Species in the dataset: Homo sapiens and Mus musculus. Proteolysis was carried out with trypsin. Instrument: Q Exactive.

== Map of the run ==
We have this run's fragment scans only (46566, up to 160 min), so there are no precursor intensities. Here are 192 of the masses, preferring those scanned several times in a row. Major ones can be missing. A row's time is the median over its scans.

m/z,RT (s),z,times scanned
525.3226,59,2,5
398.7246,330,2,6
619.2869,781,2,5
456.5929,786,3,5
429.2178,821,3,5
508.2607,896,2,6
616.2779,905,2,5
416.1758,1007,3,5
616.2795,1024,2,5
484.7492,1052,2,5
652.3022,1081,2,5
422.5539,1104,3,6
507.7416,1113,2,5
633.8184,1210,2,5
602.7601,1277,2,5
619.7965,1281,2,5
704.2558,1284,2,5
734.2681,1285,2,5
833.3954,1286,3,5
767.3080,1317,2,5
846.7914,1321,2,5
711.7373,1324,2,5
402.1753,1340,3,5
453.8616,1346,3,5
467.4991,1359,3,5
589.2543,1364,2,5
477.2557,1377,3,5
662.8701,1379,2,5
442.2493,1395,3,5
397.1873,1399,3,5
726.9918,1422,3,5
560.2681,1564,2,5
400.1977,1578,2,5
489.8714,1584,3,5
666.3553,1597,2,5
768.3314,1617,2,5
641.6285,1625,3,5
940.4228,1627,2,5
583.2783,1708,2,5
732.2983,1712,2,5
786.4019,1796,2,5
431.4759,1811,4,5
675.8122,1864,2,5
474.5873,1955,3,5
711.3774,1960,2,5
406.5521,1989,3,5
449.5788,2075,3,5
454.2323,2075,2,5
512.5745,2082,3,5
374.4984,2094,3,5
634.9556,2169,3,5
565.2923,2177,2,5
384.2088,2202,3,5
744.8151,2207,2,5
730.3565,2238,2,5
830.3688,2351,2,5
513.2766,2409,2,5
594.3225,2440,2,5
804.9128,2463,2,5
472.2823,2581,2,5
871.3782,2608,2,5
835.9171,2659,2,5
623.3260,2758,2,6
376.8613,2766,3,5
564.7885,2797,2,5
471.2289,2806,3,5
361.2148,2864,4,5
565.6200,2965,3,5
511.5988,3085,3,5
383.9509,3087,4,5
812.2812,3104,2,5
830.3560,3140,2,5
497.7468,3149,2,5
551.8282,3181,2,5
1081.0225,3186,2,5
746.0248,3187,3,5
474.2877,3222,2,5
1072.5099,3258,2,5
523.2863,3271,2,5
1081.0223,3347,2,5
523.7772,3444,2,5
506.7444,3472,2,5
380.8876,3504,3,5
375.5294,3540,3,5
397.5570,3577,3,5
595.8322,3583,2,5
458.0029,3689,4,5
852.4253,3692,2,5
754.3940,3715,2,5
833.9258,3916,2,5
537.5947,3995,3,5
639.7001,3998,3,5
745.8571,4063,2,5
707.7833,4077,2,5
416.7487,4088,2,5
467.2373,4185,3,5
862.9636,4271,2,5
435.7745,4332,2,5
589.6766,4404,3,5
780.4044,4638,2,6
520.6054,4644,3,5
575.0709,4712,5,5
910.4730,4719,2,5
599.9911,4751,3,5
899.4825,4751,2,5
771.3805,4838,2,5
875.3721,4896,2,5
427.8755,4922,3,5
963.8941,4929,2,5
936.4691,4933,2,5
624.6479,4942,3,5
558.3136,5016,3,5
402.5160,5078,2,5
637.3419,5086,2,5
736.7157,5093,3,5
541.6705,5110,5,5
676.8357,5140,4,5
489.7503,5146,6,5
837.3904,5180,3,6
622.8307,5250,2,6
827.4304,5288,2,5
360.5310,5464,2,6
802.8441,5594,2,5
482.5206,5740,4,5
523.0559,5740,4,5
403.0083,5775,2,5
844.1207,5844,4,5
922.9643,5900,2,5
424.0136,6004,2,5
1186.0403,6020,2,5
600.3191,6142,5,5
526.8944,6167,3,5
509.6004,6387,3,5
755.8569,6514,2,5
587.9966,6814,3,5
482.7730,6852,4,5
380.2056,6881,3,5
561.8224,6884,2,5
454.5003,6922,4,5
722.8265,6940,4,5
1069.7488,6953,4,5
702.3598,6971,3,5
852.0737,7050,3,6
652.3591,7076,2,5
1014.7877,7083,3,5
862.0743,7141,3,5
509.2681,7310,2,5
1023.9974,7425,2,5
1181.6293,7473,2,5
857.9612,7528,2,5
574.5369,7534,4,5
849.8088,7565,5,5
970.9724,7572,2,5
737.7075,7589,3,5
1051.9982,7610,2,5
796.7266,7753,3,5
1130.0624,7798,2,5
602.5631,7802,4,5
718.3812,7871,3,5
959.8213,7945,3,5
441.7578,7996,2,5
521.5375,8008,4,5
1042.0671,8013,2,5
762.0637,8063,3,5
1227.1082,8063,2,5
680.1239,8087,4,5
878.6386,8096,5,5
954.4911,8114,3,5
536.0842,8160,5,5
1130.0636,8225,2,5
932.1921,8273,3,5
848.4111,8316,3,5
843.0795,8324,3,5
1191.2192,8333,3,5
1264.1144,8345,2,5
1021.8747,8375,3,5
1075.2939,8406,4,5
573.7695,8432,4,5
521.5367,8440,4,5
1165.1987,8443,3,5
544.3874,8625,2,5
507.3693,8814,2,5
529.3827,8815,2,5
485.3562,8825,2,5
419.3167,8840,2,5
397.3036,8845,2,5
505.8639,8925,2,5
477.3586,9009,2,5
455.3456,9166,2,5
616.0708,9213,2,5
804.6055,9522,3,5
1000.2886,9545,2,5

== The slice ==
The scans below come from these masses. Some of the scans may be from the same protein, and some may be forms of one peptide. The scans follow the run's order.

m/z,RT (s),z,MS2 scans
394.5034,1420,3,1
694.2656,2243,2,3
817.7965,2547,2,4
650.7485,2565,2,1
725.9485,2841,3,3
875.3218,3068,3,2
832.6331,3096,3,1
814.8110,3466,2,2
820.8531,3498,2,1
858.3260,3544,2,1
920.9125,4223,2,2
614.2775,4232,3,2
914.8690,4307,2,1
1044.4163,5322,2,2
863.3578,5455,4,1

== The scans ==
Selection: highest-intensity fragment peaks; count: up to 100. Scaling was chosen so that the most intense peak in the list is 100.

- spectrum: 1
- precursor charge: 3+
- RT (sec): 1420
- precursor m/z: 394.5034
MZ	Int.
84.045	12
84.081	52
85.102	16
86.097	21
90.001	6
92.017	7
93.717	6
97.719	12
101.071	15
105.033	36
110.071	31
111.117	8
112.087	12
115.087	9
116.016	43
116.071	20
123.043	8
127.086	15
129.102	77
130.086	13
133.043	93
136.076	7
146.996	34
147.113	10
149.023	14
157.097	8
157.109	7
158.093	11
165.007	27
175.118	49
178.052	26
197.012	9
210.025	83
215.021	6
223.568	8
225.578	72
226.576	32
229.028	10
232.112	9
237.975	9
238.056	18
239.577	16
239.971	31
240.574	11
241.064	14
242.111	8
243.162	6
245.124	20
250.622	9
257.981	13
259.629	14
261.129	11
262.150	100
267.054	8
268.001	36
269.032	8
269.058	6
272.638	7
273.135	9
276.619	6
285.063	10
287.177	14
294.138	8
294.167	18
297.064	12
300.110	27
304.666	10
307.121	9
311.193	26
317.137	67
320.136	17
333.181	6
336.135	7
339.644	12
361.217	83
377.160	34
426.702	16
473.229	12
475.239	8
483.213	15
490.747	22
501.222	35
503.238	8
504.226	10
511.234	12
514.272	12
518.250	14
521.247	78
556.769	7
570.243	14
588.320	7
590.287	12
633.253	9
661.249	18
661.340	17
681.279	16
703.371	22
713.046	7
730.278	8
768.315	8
Candidate: C(cam)RPSC(cam)C(cam)VSR, almost certain
Peak assignments:
Imm-R-NH3: 112.087
a1: 133.043
y1-H2O: 157.109
y1-NH3: 158.093
y1: 175.118
b4-H2O(2+): 242.111
y2-NH3: 245.124
y4(2+): 261.129
y2: 262.150
b2-NH3: 300.110
b2: 317.137
y3: 361.217
a4: 473.229
b4-H2O: 483.213
b4: 501.222
y4-H2O: 503.238
y4-NH3: 504.226
y8(2+): 511.234
y4: 521.247
a5: 633.253
b5: 661.249
y5: 681.279
y6: 768.315

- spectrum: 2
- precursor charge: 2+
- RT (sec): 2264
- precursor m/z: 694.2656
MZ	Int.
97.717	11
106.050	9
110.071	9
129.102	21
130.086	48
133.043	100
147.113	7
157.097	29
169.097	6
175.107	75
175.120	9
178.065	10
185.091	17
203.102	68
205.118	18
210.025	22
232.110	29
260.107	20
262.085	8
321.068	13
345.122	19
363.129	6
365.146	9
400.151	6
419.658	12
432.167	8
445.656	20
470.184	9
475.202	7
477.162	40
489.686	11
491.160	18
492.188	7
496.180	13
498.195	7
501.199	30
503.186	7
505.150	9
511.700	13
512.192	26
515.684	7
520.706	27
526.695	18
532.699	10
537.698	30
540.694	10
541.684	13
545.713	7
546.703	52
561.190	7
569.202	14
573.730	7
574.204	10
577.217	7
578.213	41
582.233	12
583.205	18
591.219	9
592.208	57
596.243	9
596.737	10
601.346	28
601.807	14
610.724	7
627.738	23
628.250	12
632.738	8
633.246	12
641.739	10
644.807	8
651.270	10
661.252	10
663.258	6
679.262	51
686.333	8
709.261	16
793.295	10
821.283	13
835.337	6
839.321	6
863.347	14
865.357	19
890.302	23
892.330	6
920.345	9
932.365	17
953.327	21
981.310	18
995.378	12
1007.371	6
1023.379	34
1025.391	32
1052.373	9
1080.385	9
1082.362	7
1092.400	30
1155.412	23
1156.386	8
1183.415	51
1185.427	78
Candidate: TTC(cam)C(cam)RPSC(cam)C(cam)VS, almost certain
Peak assignments:
y1: 106.050
Imm-C(cam): 133.043
a2: 175.107
b2-H2O: 185.091
b2: 203.102
y2: 205.118
b3-H2O: 345.122
b3: 363.129
y3: 365.146
b8-H2O(2+): 503.186
b4-H2O: 505.150
b8(2+): 512.192
int. TC(cam)C(cam)R: 578.213
b9-H2O(2+): 583.205
b9(2+): 592.208
b10-H2O(2+): 632.738
b10(2+): 641.739
a5: 651.270
b5-H2O: 661.252
b5: 679.262
y6: 709.261
b7: 863.347
y7: 865.357
a8: 995.378
y8-H2O: 1007.371
b8: 1023.379
y8: 1025.391
a9: 1155.412
b9: 1183.415
y9: 1185.427

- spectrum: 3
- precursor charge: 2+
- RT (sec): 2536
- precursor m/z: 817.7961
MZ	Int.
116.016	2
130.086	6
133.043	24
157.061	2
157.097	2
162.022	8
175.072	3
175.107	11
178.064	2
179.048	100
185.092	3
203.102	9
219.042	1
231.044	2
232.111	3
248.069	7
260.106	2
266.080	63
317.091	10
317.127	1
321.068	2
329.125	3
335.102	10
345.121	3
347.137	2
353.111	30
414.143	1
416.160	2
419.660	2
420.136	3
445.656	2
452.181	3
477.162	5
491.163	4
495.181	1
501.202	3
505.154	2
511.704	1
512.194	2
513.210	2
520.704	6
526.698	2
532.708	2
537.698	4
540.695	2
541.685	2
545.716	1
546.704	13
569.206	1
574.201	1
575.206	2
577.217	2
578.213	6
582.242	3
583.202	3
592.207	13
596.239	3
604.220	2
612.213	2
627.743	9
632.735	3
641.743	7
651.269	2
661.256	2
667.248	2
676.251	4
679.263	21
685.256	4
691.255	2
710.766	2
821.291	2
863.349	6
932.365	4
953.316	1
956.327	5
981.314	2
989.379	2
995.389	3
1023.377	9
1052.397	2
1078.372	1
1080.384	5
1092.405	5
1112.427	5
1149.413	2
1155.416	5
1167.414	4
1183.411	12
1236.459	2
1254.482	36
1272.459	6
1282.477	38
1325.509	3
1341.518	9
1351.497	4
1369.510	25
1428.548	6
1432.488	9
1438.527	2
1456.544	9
Compared with scan 2, the neutral mass is about 247.06 Da heavier. Shared peaks include that scan's b2, b5, b7, b8, b8(2+), b9, b9(2+) and b10(2+). Shifted by that mass: scan 2's y1 to 353.111 (y3 here), y2 to 452.181 (y4 here), y3 to 612.213 (y5 here), y6 to 956.327 (y8 here), y7 to 1112.427 (y9 here).
Candidate: TTC(cam)C(cam)RPSC(cam)C(cam)VSSC(cam), almost certain
Peak assignments:
Imm-C(cam): 133.043
int. SS-H2O: 157.061
int. SS: 175.072
a2: 175.107
y1: 179.048
b2-H2O: 185.092
b2: 203.102
int. C(cam)V-CO: 232.111
y2-H2O: 248.069
int. C(cam)V: 260.106
y2: 266.080
int. C(cam)C(cam): 321.068
int. C(cam)VS-H2O: 329.125
y3-H2O: 335.102
b3-H2O: 345.121
int. C(cam)VS: 347.137
y3: 353.111
int. C(cam)C(cam)V: 420.136
y4: 452.181
b4-H2O: 505.154
b8(2+): 512.194
int. TC(cam)C(cam)R: 578.213
b9-H2O(2+): 583.202
b9(2+): 592.207
int. PSC(cam)C(cam)V: 604.220
y5: 612.213
b10-H2O(2+): 632.735
b10(2+): 641.743
a5: 651.269
b5-H2O: 661.256
b11-H2O(2+): 676.251
b5: 679.263
b11(2+): 685.256
int. PSC(cam)C(cam)VS: 691.255
b7: 863.349
y8: 956.327
a8: 995.389
b8: 1023.377
y9: 1112.427
a9: 1155.416
b9: 1183.411
a10: 1254.482
y10: 1272.459
b10: 1282.477
a11: 1341.518
b11-H2O: 1351.497
b11: 1369.510
a12: 1428.548
y11: 1432.488
b12-H2O: 1438.527
b12: 1456.544

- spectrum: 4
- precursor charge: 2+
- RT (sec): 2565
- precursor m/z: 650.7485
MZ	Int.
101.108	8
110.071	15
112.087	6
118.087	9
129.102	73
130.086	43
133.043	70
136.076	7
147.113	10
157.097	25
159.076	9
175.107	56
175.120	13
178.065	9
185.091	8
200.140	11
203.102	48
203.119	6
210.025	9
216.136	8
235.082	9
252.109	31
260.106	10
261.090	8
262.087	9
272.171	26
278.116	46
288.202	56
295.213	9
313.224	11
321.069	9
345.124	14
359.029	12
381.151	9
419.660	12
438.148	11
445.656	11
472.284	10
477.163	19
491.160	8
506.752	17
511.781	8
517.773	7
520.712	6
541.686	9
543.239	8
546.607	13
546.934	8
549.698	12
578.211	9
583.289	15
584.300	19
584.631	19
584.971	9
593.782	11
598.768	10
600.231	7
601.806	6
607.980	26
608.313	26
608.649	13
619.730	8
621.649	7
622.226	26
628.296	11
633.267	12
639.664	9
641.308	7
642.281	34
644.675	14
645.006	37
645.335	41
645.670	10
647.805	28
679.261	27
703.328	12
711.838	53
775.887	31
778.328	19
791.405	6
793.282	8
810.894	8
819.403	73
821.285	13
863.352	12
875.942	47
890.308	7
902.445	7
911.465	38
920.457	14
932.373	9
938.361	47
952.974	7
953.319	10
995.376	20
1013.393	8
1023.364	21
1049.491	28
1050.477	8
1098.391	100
Against scan 2, the neutral mass is about 87.03 Da lighter. The peaks in common include scan 2's b2, b5, b7 and b8. Moved by the same mass: that scan's y2 to 118.087 (y1 here), y3 to 278.116 (y2 here), y6 to 622.226 (y5 here), y7 to 778.328 (y6 here), y8 to 938.361 (y7 here).
Candidate: TTC(cam)C(cam)RPSC(cam)C(cam)V, almost certain
Peak assignments:
Imm-R-NH3: 112.087
y1: 118.087
Imm-C(cam): 133.043
a2: 175.107
b2-H2O: 185.091
b2: 203.102
y2-H2O: 260.106
y2: 278.116
b3-H2O: 345.124
y6-NH3(2+): 381.151
y3: 438.148
y8(2+): 549.698
int. TC(cam)C(cam)R: 578.211
y9(2+): 600.231
y5: 622.226
b5: 679.261
y6: 778.328
b7: 863.352
y7: 938.361
a8: 995.376
b8: 1023.364
y8: 1098.391

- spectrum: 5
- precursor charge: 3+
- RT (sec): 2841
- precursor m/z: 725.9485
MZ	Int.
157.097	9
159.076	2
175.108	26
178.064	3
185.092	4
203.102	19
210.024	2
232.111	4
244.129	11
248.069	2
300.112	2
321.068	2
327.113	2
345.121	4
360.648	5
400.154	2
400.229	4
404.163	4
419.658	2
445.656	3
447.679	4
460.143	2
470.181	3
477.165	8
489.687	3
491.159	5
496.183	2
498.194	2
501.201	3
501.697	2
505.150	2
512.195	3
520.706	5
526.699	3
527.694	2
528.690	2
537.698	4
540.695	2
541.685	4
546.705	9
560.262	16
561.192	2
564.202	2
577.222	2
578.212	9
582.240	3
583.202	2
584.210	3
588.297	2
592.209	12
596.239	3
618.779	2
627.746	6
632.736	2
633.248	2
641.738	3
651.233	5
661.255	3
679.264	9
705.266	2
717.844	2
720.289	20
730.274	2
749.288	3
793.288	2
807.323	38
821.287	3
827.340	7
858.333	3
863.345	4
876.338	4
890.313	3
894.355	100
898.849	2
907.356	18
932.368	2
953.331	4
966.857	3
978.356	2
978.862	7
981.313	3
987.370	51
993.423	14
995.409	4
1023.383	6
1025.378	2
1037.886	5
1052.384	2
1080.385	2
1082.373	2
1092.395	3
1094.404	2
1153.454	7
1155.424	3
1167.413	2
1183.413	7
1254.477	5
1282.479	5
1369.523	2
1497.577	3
Compared with scan 3, this peptide measures about 541.25 Da heavier. Shared peaks include that scan's b7, b8, b8(2+), b9, b9(2+), b10, b10(2+) and b11. Moved by the same mass: scan 3's y1 to 720.289 (y5 here), y2 to 807.323 (y6 here), y3 to 894.355 (y7 here), y4 to 993.423 (y8 here), y5 to 1153.454 (y9 here).
Candidate: TTC(cam)C(cam)RPSC(cam)C(cam)VSSC(cam)C(cam)RPQ, almost certain
Peak assignments:
a2: 175.108
b2-H2O: 185.092
b2: 203.102
y2: 244.129
int. SC(cam): 248.069
int. C(cam)C(cam): 321.068
b3-H2O: 345.121
y5(2+): 360.648
y3: 400.229
y6(2+): 404.163
y7(2+): 447.679
b4-H2O: 505.150
b8(2+): 512.195
y4: 560.262
int. SC(cam)C(cam)R: 564.202
y9(2+): 577.222
b9-H2O(2+): 583.202
b9(2+): 592.209
b10-H2O(2+): 632.736
b10(2+): 641.738
b5-H2O: 661.255
b5: 679.264
y5: 720.289
y12(2+): 749.288
y6: 807.323
y13(2+): 827.340
b7: 863.345
y7-H2O: 876.338
y7: 894.355
y14-NH3(2+): 898.849
y14(2+): 907.356
b15(2+): 966.857
y15-H2O(2+): 978.356
y15-NH3(2+): 978.862
y15(2+): 987.370
y8: 993.423
b8: 1023.383
y16(2+): 1037.886
y9: 1153.454
b9: 1183.413
a10: 1254.477
b10: 1282.479
b11: 1369.523
y12: 1497.577

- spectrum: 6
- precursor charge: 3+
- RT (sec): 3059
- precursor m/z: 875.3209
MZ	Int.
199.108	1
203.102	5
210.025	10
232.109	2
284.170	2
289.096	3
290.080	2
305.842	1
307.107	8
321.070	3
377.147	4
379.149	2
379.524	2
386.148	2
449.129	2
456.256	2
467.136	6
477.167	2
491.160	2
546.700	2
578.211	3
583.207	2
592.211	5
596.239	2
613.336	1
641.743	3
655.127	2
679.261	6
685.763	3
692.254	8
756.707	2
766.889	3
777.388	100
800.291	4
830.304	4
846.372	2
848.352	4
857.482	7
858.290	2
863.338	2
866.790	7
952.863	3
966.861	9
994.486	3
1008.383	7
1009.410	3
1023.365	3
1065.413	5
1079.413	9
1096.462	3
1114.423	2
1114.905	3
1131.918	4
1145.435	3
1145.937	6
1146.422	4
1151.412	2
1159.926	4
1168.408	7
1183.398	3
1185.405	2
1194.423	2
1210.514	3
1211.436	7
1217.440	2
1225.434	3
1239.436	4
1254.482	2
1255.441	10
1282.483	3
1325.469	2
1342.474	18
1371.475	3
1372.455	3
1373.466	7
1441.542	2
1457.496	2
Against scan 5, this peptide measures about 448.12 Da heavier. Shared peaks include that scan's b5, b7, b8, b9, b9(2+), b10, b10(2+) and b15(2+). Shifted by that mass: scan 5's y2 to 692.254 (y5 here), y3 to 848.352 (y6 here), y4 to 1008.383 (y7 here), y5 to 1168.408 (y8 here), y6 to 1255.441 (y9 here).
Candidate: TTC(cam)C(cam)RPSC(cam)C(cam)VSSC(cam)C(cam)RPQC(cam)C(cam)Q, almost certain
Peak assignments:
b2: 203.102
y2-H2O: 289.096
y2-NH3: 290.080
y2: 307.107
int. PQC(cam): 386.148
y3-H2O: 449.129
y3: 467.136
int. C(cam)C(cam)R: 477.167
b9-H2O(2+): 583.207
b9(2+): 592.211
b10(2+): 641.743
b5: 679.261
y5: 692.254
b13-NH3(2+): 800.291
y6: 848.352
b7: 863.338
b15(2+): 966.861
y7: 1008.383
b8: 1023.365
b17(2+): 1079.413
y8: 1168.408
b9: 1183.398
y18(2+): 1211.436
b19(2+): 1239.436
a10: 1254.482
y9: 1255.441
b10: 1282.483
y10-NH3: 1325.469
y10: 1342.474
y11: 1441.542

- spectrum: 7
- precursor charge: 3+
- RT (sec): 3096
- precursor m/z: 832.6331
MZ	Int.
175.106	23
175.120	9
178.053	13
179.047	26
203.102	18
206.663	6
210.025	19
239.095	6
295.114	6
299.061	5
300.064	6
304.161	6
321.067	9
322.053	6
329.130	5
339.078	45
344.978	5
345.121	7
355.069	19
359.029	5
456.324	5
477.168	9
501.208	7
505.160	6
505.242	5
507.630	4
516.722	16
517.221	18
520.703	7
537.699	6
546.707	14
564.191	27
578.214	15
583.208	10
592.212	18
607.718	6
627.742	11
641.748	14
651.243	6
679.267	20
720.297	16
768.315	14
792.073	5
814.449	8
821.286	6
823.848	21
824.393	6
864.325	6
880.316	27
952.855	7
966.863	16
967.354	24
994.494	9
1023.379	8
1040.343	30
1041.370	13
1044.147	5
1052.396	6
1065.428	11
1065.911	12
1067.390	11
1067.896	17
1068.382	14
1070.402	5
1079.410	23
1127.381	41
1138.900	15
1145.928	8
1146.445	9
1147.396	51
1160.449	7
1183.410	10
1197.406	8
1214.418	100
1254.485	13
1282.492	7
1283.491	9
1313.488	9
Against scan 6, this peptide measures about 128.06 Da lighter. Recurring here: that scan's b5, b8, b9, b9(2+), b10, b10(2+), b15(2+) and b17(2+). Shifted by that mass: scan 6's y2 to 179.047 (y1 here), y3 to 339.078 (y2 here), y5 to 564.191 (y4 here), y6 to 720.297 (y5 here), y7 to 880.316 (y6 here).
Candidate: TTC(cam)C(cam)RPSC(cam)C(cam)VSSC(cam)C(cam)RPQC(cam)C(cam), almost certain
Peak assignments:
a2: 175.106
y1: 179.047
b2: 203.102
y2-H2O: 321.067
y2: 339.078
b3-H2O: 345.121
int. C(cam)C(cam)R: 477.168
b4-H2O: 505.160
y4: 564.191
int. TC(cam)C(cam)R: 578.214
b9-H2O(2+): 583.208
b9(2+): 592.212
y9(2+): 607.718
b10(2+): 641.748
b5: 679.267
y5: 720.297
y6: 880.316
b15(2+): 966.863
b8: 1023.379
y7: 1040.343
y16(2+): 1067.390
y16(2+)+i: 1067.896
b17-H2O(2+): 1070.402
b17(2+): 1079.410
y8: 1127.381
y17-NH3(2+): 1138.900
y17(2+): 1147.396
b9: 1183.410
y9-NH3: 1197.406
y9: 1214.418
a10: 1254.485
b10: 1282.492
b10+i: 1283.491
y10: 1313.488

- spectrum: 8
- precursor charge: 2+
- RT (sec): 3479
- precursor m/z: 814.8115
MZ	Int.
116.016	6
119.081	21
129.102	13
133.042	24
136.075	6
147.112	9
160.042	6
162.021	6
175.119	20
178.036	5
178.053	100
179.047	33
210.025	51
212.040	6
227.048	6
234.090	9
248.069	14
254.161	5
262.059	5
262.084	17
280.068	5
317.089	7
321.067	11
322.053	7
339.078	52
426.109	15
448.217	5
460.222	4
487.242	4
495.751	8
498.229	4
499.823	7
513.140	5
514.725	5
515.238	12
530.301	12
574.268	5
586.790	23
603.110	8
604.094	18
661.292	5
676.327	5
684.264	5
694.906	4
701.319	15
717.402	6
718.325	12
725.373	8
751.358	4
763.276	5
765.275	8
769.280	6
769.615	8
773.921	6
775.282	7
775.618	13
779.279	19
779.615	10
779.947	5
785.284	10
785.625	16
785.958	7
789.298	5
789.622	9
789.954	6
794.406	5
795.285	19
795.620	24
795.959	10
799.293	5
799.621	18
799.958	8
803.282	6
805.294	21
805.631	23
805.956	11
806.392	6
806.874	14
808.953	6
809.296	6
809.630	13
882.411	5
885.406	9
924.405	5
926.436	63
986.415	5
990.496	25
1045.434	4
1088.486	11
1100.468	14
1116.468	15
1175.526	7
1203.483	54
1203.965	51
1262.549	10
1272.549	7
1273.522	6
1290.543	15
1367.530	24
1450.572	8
Candidate: TC(cam)PRPLC(cam)C(cam)ASSC(cam)C(cam), almost certain
Peak assignments:
Imm-C(cam): 133.042
y1: 179.047
a2: 234.090
b2: 262.084
y2-H2O: 321.067
y2: 339.078
y3: 426.109
a4: 487.242
y4: 513.140
b4: 515.238
y11(2+): 684.264
b6: 725.373
b7: 885.406
b8: 1045.434
b9: 1116.468
b11-NH3: 1273.522
b11: 1290.543
y11: 1367.530
b12: 1450.572

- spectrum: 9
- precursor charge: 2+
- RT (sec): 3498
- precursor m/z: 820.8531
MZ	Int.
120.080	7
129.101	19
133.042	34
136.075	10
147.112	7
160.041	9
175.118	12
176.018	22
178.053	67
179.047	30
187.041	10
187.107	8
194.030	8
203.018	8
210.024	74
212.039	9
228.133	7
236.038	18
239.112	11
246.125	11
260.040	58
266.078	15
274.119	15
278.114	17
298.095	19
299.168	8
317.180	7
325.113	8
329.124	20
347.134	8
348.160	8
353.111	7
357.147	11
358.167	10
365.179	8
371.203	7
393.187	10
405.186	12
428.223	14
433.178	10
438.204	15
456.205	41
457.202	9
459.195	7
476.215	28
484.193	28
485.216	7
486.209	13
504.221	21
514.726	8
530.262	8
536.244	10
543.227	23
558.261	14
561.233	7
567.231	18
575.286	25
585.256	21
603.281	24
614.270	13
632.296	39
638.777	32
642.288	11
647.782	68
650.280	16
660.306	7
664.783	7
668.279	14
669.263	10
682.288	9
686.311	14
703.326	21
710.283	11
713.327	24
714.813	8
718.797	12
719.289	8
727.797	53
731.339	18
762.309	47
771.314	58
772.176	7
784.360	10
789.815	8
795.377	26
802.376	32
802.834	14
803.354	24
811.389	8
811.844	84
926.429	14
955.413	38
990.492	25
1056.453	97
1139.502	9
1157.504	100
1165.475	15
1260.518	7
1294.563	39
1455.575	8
Candidate: VSC(cam)HTTC(cam)YRPTC(cam)V, almost certain
Peak assignments:
Imm-C(cam): 133.042
Imm-Y: 136.075
b2: 187.107
int. HT: 239.112
y2: 278.114
int. C(cam)H: 298.095
b3-H2O: 329.124
b3: 347.134
y4: 476.215
b4: 484.193
b5-H2O: 567.231
y10-H2O(2+): 638.777
y10(2+): 647.782
b6-H2O: 668.279
b11(2+): 682.288
y11-H2O(2+): 718.797
y11-NH3(2+): 719.289
y11(2+): 727.797
b12(2+): 762.309
y12(2+): 771.314
y6: 795.377
p-H2O(2+): 811.844
y7: 955.413
y8: 1056.453
y9-H2O: 1139.502
y9: 1157.504
b9: 1165.475
y10: 1294.563

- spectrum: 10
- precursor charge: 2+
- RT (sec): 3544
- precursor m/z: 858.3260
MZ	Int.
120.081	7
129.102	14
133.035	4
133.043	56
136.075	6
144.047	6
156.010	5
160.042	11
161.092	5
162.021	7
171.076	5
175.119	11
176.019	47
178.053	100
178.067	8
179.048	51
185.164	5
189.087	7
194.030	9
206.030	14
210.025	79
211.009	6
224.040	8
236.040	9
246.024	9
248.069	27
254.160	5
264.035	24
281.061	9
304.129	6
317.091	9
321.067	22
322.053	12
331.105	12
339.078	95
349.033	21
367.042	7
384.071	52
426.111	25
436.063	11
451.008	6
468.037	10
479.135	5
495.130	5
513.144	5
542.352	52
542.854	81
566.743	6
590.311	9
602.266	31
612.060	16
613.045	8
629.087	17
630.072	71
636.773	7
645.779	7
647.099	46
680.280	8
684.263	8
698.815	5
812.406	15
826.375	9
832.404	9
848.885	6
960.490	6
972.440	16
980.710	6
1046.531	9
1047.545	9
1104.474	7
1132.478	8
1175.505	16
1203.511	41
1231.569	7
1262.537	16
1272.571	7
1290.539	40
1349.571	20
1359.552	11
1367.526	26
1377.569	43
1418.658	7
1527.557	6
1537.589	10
Against scan 8, the neutral mass is about 87.03 Da heavier. Shared peaks include that scan's y1, y2, y3, y4, y11 and y11(2+). Shifted by that mass: that scan's b4 to 602.266 (b5 here), b6 to 812.406 (b7 here), b7 to 972.440 (b8 here), b8 to 1132.478 (b9 here), b9 to 1203.511 (b10 here).
Candidate: STC(cam)PRPLC(cam)C(cam)ASSC(cam)C(cam), almost certain
Peak assignments:
Imm-C(cam): 133.043
a2: 161.092
b2-H2O: 171.076
y1: 179.048
b2: 189.087
y2-H2O: 321.067
b3-H2O: 331.105
y2: 339.078
y3: 426.111
int. C(cam)C(cam)AS: 479.135
y4-H2O: 495.130
y4: 513.144
b9(2+): 566.743
b5: 602.266
b11-H2O(2+): 636.773
b11(2+): 645.779
b12-H2O(2+): 680.280
y11(2+): 684.263
b7: 812.406
b8: 972.440
a9: 1104.474
b9: 1132.478
a10: 1175.505
b10: 1203.511
a11: 1262.537
b11: 1290.539
a12: 1349.571
b12-H2O: 1359.552
y11: 1367.526
b12: 1377.569
y12: 1527.557
b13: 1537.589

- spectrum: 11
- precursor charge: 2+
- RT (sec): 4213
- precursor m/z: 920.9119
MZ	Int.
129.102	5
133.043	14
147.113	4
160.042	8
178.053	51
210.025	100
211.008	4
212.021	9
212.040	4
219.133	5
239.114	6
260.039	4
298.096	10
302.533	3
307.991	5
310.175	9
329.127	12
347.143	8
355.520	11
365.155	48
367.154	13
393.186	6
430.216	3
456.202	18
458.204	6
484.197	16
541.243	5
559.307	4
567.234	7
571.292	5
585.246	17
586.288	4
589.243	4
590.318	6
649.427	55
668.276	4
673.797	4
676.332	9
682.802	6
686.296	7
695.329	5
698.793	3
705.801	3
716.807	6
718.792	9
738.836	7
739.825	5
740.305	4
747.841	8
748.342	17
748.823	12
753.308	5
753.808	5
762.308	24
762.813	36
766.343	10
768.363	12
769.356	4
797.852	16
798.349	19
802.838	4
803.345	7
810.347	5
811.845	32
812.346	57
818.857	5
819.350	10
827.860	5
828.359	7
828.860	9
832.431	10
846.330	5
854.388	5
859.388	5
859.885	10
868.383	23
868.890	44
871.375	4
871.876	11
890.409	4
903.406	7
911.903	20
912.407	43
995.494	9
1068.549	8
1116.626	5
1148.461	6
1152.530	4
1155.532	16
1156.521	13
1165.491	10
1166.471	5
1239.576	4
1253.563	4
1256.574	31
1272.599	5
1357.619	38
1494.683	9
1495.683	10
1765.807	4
Relative to scan 9, the neutral mass is about 200.12 Da heavier. The peaks in common include scan 9's b3, b4, b9 and b12(2+). Shifted by that mass: that scan's y4 to 676.332 (y6 here), y6 to 995.494 (y8 here), y7 to 1155.532 (y9 here), y8 to 1256.574 (y10 here), y9 to 1357.619 (y11 here).
Candidate: VSC(cam)HTTC(cam)YRPTC(cam)VIS, almost certain
Peak assignments:
Imm-C(cam): 133.043
y2: 219.133
b3-H2O: 329.127
b3: 347.143
a4: 456.202
int. PTC(cam)V: 458.204
b4: 484.197
b5-H2O: 567.234
int. PTC(cam)VI: 571.292
b5: 585.246
b6-H2O: 668.276
y6: 676.332
b6: 686.296
y12-H2O(2+): 738.836
y12(2+): 747.841
b12-H2O(2+): 753.308
b12-NH3(2+): 753.808
b12(2+): 762.308
b12(2+)+i: 762.813
b13-H2O(2+): 802.838
b13-NH3(2+): 803.345
b13(2+): 811.845
b13(2+)+i: 812.346
y13-H2O(2+): 818.857
y13-NH3(2+): 819.350
y13(2+): 827.860
y13(2+)+i: 828.359
y13(2+)+2i: 828.860
y7: 832.431
b7: 846.330
b14-H2O(2+): 859.388
b14-NH3(2+): 859.885
b14(2+): 868.383
b14(2+)+i: 868.890
y14(2+): 871.375
p-H2O(2+): 911.903
p-NH3(2+): 912.407
y8: 995.494
b9-NH3: 1148.461
y9: 1155.532
b9: 1165.491
y10: 1256.574
y11: 1357.619
y12: 1494.683
y12+i: 1495.683

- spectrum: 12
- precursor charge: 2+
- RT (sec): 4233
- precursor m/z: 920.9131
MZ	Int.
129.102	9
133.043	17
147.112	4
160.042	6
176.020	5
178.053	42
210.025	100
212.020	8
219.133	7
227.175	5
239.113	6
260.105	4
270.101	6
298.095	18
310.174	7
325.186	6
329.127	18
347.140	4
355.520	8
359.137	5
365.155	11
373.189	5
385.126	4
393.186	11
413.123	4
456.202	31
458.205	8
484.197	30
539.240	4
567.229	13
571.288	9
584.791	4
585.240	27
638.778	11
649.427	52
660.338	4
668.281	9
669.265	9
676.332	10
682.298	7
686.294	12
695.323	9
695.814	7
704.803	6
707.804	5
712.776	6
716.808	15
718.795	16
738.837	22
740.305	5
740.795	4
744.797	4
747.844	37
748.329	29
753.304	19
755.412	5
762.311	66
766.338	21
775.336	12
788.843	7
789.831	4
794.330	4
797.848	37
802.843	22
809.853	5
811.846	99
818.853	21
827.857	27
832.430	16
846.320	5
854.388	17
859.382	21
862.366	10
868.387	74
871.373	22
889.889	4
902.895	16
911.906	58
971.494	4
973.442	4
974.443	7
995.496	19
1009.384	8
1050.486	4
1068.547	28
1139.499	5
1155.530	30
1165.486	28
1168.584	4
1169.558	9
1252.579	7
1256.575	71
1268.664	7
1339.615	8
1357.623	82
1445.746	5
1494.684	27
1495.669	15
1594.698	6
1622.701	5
The same precursor as scan 11 and at about the same time. Shared peaks include scan 11's y8, y9, y10, y11, y12, y12(2+), y13(2+) and y14(2+).
Candidate: VSC(cam)HTTC(cam)YRPTC(cam)VIS, almost certain
Peak assignments:
Imm-C(cam): 133.043
y2: 219.133
int. HT: 239.113
int. C(cam)V: 260.105
int. C(cam)H-CO: 270.101
int. C(cam)H: 298.095
b3-H2O: 329.127
b3: 347.140
int. PTC(cam): 359.137
int. C(cam)VI: 373.189
int. SC(cam)H: 385.126
a4: 456.202
int. PTC(cam)V: 458.205
b4: 484.197
b5-H2O: 567.229
int. PTC(cam)VI: 571.288
b5: 585.240
b6-H2O: 668.281
y6: 676.332
b11(2+): 682.298
b6: 686.294
y12-H2O(2+): 738.837
y12(2+): 747.844
b12-H2O(2+): 753.304
b12(2+): 762.311
b13-H2O(2+): 802.843
b13(2+): 811.846
y13-H2O(2+): 818.853
y13(2+): 827.857
y7: 832.430
b7: 846.320
b14-H2O(2+): 859.382
y14-H2O(2+): 862.366
b14(2+): 868.387
y14(2+): 871.373
p-H2O(2+): 911.906
y8: 995.496
b8: 1009.384
y9: 1155.530
b9: 1165.486
y10: 1256.575
y11-H2O: 1339.615
y11: 1357.623
y12: 1494.684

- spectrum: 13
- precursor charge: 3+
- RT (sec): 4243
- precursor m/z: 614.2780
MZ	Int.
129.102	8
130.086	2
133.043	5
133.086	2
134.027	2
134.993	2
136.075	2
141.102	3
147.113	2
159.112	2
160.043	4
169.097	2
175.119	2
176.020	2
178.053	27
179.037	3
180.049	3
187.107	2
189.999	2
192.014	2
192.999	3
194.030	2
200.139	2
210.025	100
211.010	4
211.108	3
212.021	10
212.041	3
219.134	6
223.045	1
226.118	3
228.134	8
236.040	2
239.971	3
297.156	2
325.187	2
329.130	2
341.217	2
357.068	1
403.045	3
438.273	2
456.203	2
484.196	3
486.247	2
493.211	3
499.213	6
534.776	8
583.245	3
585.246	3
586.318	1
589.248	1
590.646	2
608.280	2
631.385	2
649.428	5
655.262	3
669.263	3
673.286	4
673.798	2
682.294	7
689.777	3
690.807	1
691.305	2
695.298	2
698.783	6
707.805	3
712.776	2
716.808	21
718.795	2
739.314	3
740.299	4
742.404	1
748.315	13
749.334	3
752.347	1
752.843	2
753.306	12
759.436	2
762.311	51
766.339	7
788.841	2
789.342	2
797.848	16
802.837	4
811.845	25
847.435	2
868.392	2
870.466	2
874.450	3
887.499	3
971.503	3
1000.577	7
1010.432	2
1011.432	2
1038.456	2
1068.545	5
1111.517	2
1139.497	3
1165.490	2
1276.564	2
The same neutral mass as scan 12, at another charge and at about the same time. The peaks in common include that scan's b4, b5, b9, b11(2+), b12(2+), b13(2+), b14(2+) and y2.
Candidate: VSC(cam)HTTC(cam)YRPTC(cam)VIS, almost certain
Peak assignments:
Imm-C(cam): 133.043
Imm-Y: 136.075
a2: 159.112
b2-H2O: 169.097
b2: 187.107
y2: 219.134
b3-H2O: 329.130
a4: 456.203
b4: 484.196
b9(2+): 583.245
b5: 585.246
b11-H2O(2+): 673.286
b11(2+): 682.294
b12-H2O(2+): 753.306
b12(2+): 762.311
b13-H2O(2+): 802.837
b13(2+): 811.845
b14(2+): 868.392
b9: 1165.490

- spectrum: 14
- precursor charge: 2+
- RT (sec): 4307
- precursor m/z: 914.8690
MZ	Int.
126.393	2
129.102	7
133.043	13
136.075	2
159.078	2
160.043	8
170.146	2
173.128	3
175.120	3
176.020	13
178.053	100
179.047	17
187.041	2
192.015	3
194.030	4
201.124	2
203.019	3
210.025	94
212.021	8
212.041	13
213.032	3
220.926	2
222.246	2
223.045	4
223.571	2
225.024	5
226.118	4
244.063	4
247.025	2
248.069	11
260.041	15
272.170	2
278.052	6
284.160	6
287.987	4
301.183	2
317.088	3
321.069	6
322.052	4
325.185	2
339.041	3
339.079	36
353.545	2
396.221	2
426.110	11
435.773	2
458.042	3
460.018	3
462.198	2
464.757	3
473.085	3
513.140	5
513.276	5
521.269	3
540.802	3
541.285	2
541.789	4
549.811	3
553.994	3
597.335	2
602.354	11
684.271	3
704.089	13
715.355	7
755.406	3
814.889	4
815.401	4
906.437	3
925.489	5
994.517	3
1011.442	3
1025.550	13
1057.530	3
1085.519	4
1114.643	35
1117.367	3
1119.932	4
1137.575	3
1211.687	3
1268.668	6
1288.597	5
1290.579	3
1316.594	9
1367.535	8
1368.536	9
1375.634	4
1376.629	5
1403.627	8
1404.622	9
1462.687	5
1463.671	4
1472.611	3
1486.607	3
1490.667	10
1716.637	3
Compared with scan 10, the neutral mass is about 113.09 Da heavier. The peaks in common include scan 10's y1, y2, y3, y4, y11 and y11(2+). Shifted by that mass: scan 10's b5 to 715.355 (b6 here), b7 to 925.489 (b8 here), b8 to 1085.519 (b9 here), b10 to 1316.594 (b11 here), b11 to 1403.627 (b12 here).
Candidate: ISTC(cam)PRPLC(cam)C(cam)ASSC(cam)C(cam), almost certain
Peak assignments:
Imm-C(cam): 133.043
a2: 173.128
y1: 179.047
b2: 201.124
b3-H2O: 284.160
y2-H2O: 321.069
y2: 339.079
y3: 426.110
b4: 462.198
y4: 513.140
y11(2+): 684.271
b6: 715.355
b8: 925.489
a9: 1057.530
b9: 1085.519
a11: 1288.597
b11: 1316.594
y11: 1367.535
y11+i: 1368.536
a12: 1375.634
a12+i: 1376.629
b12: 1403.627
b12+i: 1404.622
b13: 1490.667

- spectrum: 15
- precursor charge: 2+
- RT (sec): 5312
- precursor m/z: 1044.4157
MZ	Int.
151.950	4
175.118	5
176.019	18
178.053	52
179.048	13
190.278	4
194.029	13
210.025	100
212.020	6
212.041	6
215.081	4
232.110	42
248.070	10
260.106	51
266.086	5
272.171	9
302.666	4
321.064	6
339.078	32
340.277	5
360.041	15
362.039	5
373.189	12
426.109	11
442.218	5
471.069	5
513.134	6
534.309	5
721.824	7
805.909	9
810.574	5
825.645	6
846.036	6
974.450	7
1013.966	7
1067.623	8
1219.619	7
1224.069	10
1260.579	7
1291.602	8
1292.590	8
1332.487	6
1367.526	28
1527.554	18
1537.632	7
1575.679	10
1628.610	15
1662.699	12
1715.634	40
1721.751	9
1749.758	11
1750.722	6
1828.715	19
Against scan 14, this peptide measures about 259.09 Da heavier. Shared peaks include that scan's y1, y2, y3, y4 and y11. Moved by the same mass: scan 14's b6 to 974.450 (b8 here), b11 to 1575.679 (b13 here), b12 to 1662.699 (b14 here), b13 to 1749.758 (b15 here).
Candidate: C(cam)VISTC(cam)PRPLC(cam)C(cam)ASSC(cam)C(cam), almost certain
Peak assignments:
y1: 179.048
a2: 232.110
int. SC(cam): 248.070
b2: 260.106
y2-H2O: 321.064
y2: 339.078
b3: 373.189
y3: 426.109
y4: 513.134
b8: 974.450
y11: 1367.526
y12: 1527.554
b13: 1575.679
y13: 1628.610
b14: 1662.699
y14: 1715.634
a15: 1721.751
b15: 1749.758
y15: 1828.715

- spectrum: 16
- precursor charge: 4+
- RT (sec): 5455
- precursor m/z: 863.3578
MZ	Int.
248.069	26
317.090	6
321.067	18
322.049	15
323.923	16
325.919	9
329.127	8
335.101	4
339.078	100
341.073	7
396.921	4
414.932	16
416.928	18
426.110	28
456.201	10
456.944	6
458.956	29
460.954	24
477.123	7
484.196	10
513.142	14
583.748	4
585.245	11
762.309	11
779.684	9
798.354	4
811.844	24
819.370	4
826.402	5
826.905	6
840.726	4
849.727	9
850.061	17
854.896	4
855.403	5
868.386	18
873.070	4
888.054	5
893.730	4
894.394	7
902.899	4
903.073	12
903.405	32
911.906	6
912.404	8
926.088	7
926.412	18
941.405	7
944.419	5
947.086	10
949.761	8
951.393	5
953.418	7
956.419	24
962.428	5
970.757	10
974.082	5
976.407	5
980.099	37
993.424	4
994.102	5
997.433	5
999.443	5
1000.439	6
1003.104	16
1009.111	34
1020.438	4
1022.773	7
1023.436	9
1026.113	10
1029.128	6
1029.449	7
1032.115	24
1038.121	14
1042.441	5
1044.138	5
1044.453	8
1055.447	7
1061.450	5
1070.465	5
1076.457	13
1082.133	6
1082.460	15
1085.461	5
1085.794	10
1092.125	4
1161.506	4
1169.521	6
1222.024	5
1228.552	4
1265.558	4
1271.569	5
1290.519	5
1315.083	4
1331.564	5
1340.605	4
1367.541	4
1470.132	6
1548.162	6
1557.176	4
Against scan 15, the neutral mass is about 1362.59 Da heavier. Recurring here: that scan's y2, y3, y4 and y11.
Candidate: VSC(cam)HTTC(cam)YRPTC(cam)VISTC(cam)PRPLC(cam)C(cam)ASSC(cam)C(cam), almost certain
Peak assignments:
int. SC(cam): 248.069
int. SSC(cam)-H2O: 317.090
y2-H2O: 321.067
b3-H2O: 329.127
int. SSC(cam): 335.101
y2: 339.078
y3: 426.110
a4: 456.201
b4: 484.196
y4: 513.142
b5: 585.245
b12(2+): 762.309
b19(3+): 779.684
b13(2+): 811.844
b21(3+): 849.727
b21(3+)+i: 850.061
b14(2+): 868.386
b15-H2O(2+): 902.899
b22(3+): 903.073
b15-NH3(2+): 903.405
b15(2+): 911.906
b15(2+)+i: 912.404
b16-H2O(2+): 953.418
b23(3+): 956.419
b16(2+): 962.428
b24(3+): 980.099
b25(3+): 1009.111
b26(3+): 1038.121
b17(2+): 1042.441
b18-NH3(2+): 1082.460
b21-NH3(2+): 1265.558
y11: 1367.541
b26-NH3(2+): 1548.162

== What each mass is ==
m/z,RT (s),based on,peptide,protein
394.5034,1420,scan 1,C(cam)RPSC(cam)C(cam)VSR,"KRTAP4-6 of Homo sapiens (or a close relative), a contaminant"
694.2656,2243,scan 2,TTC(cam)C(cam)RPSC(cam)C(cam)VS,"KRTAP4-6 of Homo sapiens (or a close relative), a contaminant"
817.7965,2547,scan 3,TTC(cam)C(cam)RPSC(cam)C(cam)VSSC(cam),"KRTAP4-6 of Homo sapiens (or a close relative), a contaminant"
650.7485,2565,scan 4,TTC(cam)C(cam)RPSC(cam)C(cam)V,"KRTAP4-6 of Homo sapiens (or a close relative), a contaminant"
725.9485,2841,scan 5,TTC(cam)C(cam)RPSC(cam)C(cam)VSSC(cam)C(cam)RPQ,"KRTAP4-6 of Homo sapiens (or a close relative), a contaminant"
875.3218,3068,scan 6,TTC(cam)C(cam)RPSC(cam)C(cam)VSSC(cam)C(cam)RPQC(cam)C(cam)Q,"KRTAP4-6 of Homo sapiens (or a close relative), a contaminant"
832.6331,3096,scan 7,TTC(cam)C(cam)RPSC(cam)C(cam)VSSC(cam)C(cam)RPQC(cam)C(cam),"KRTAP4-6 of Homo sapiens (or a close relative), a contaminant"
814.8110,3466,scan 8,TC(cam)PRPLC(cam)C(cam)ASSC(cam)C(cam),"KRTAP4-6 of Homo sapiens (or a close relative), a contaminant"
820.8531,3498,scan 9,VSC(cam)HTTC(cam)YRPTC(cam)V,"KRTAP4-6 of Homo sapiens (or a close relative), a contaminant"
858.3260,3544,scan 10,STC(cam)PRPLC(cam)C(cam)ASSC(cam)C(cam),"KRTAP4-6 of Homo sapiens (or a close relative), a contaminant"
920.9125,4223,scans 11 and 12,VSC(cam)HTTC(cam)YRPTC(cam)VIS,"KRTAP4-6 of Homo sapiens (or a close relative), a contaminant"
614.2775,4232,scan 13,VSC(cam)HTTC(cam)YRPTC(cam)VIS,"KRTAP4-6 of Homo sapiens (or a close relative), a contaminant"
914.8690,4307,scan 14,ISTC(cam)PRPLC(cam)C(cam)ASSC(cam)C(cam),"KRTAP4-6 of Homo sapiens (or a close relative), a contaminant"
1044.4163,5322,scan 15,C(cam)VISTC(cam)PRPLC(cam)C(cam)ASSC(cam)C(cam),"KRTAP4-6 of Homo sapiens (or a close relative), a contaminant"
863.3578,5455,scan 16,VSC(cam)HTTC(cam)YRPTC(cam)VISTC(cam)PRPLC(cam)C(cam)ASSC(cam)C(cam),"KRTAP4-6 of Homo sapiens (or a close relative), a contaminant"

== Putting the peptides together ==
- Scans 1, 2, 3, 4, 5, 6, 7, 8, 9, 10, 11, 12, 13, 14, 15 and 16: 14 peptides of Keratin-associated protein 4-6 (KRTAP4-6, Q9BYQ5, Homo sapiens), a common contaminant. These scans cover residues 33-52, 115-123 and 178-205 of its 205 residues. Each could also come from a close relative.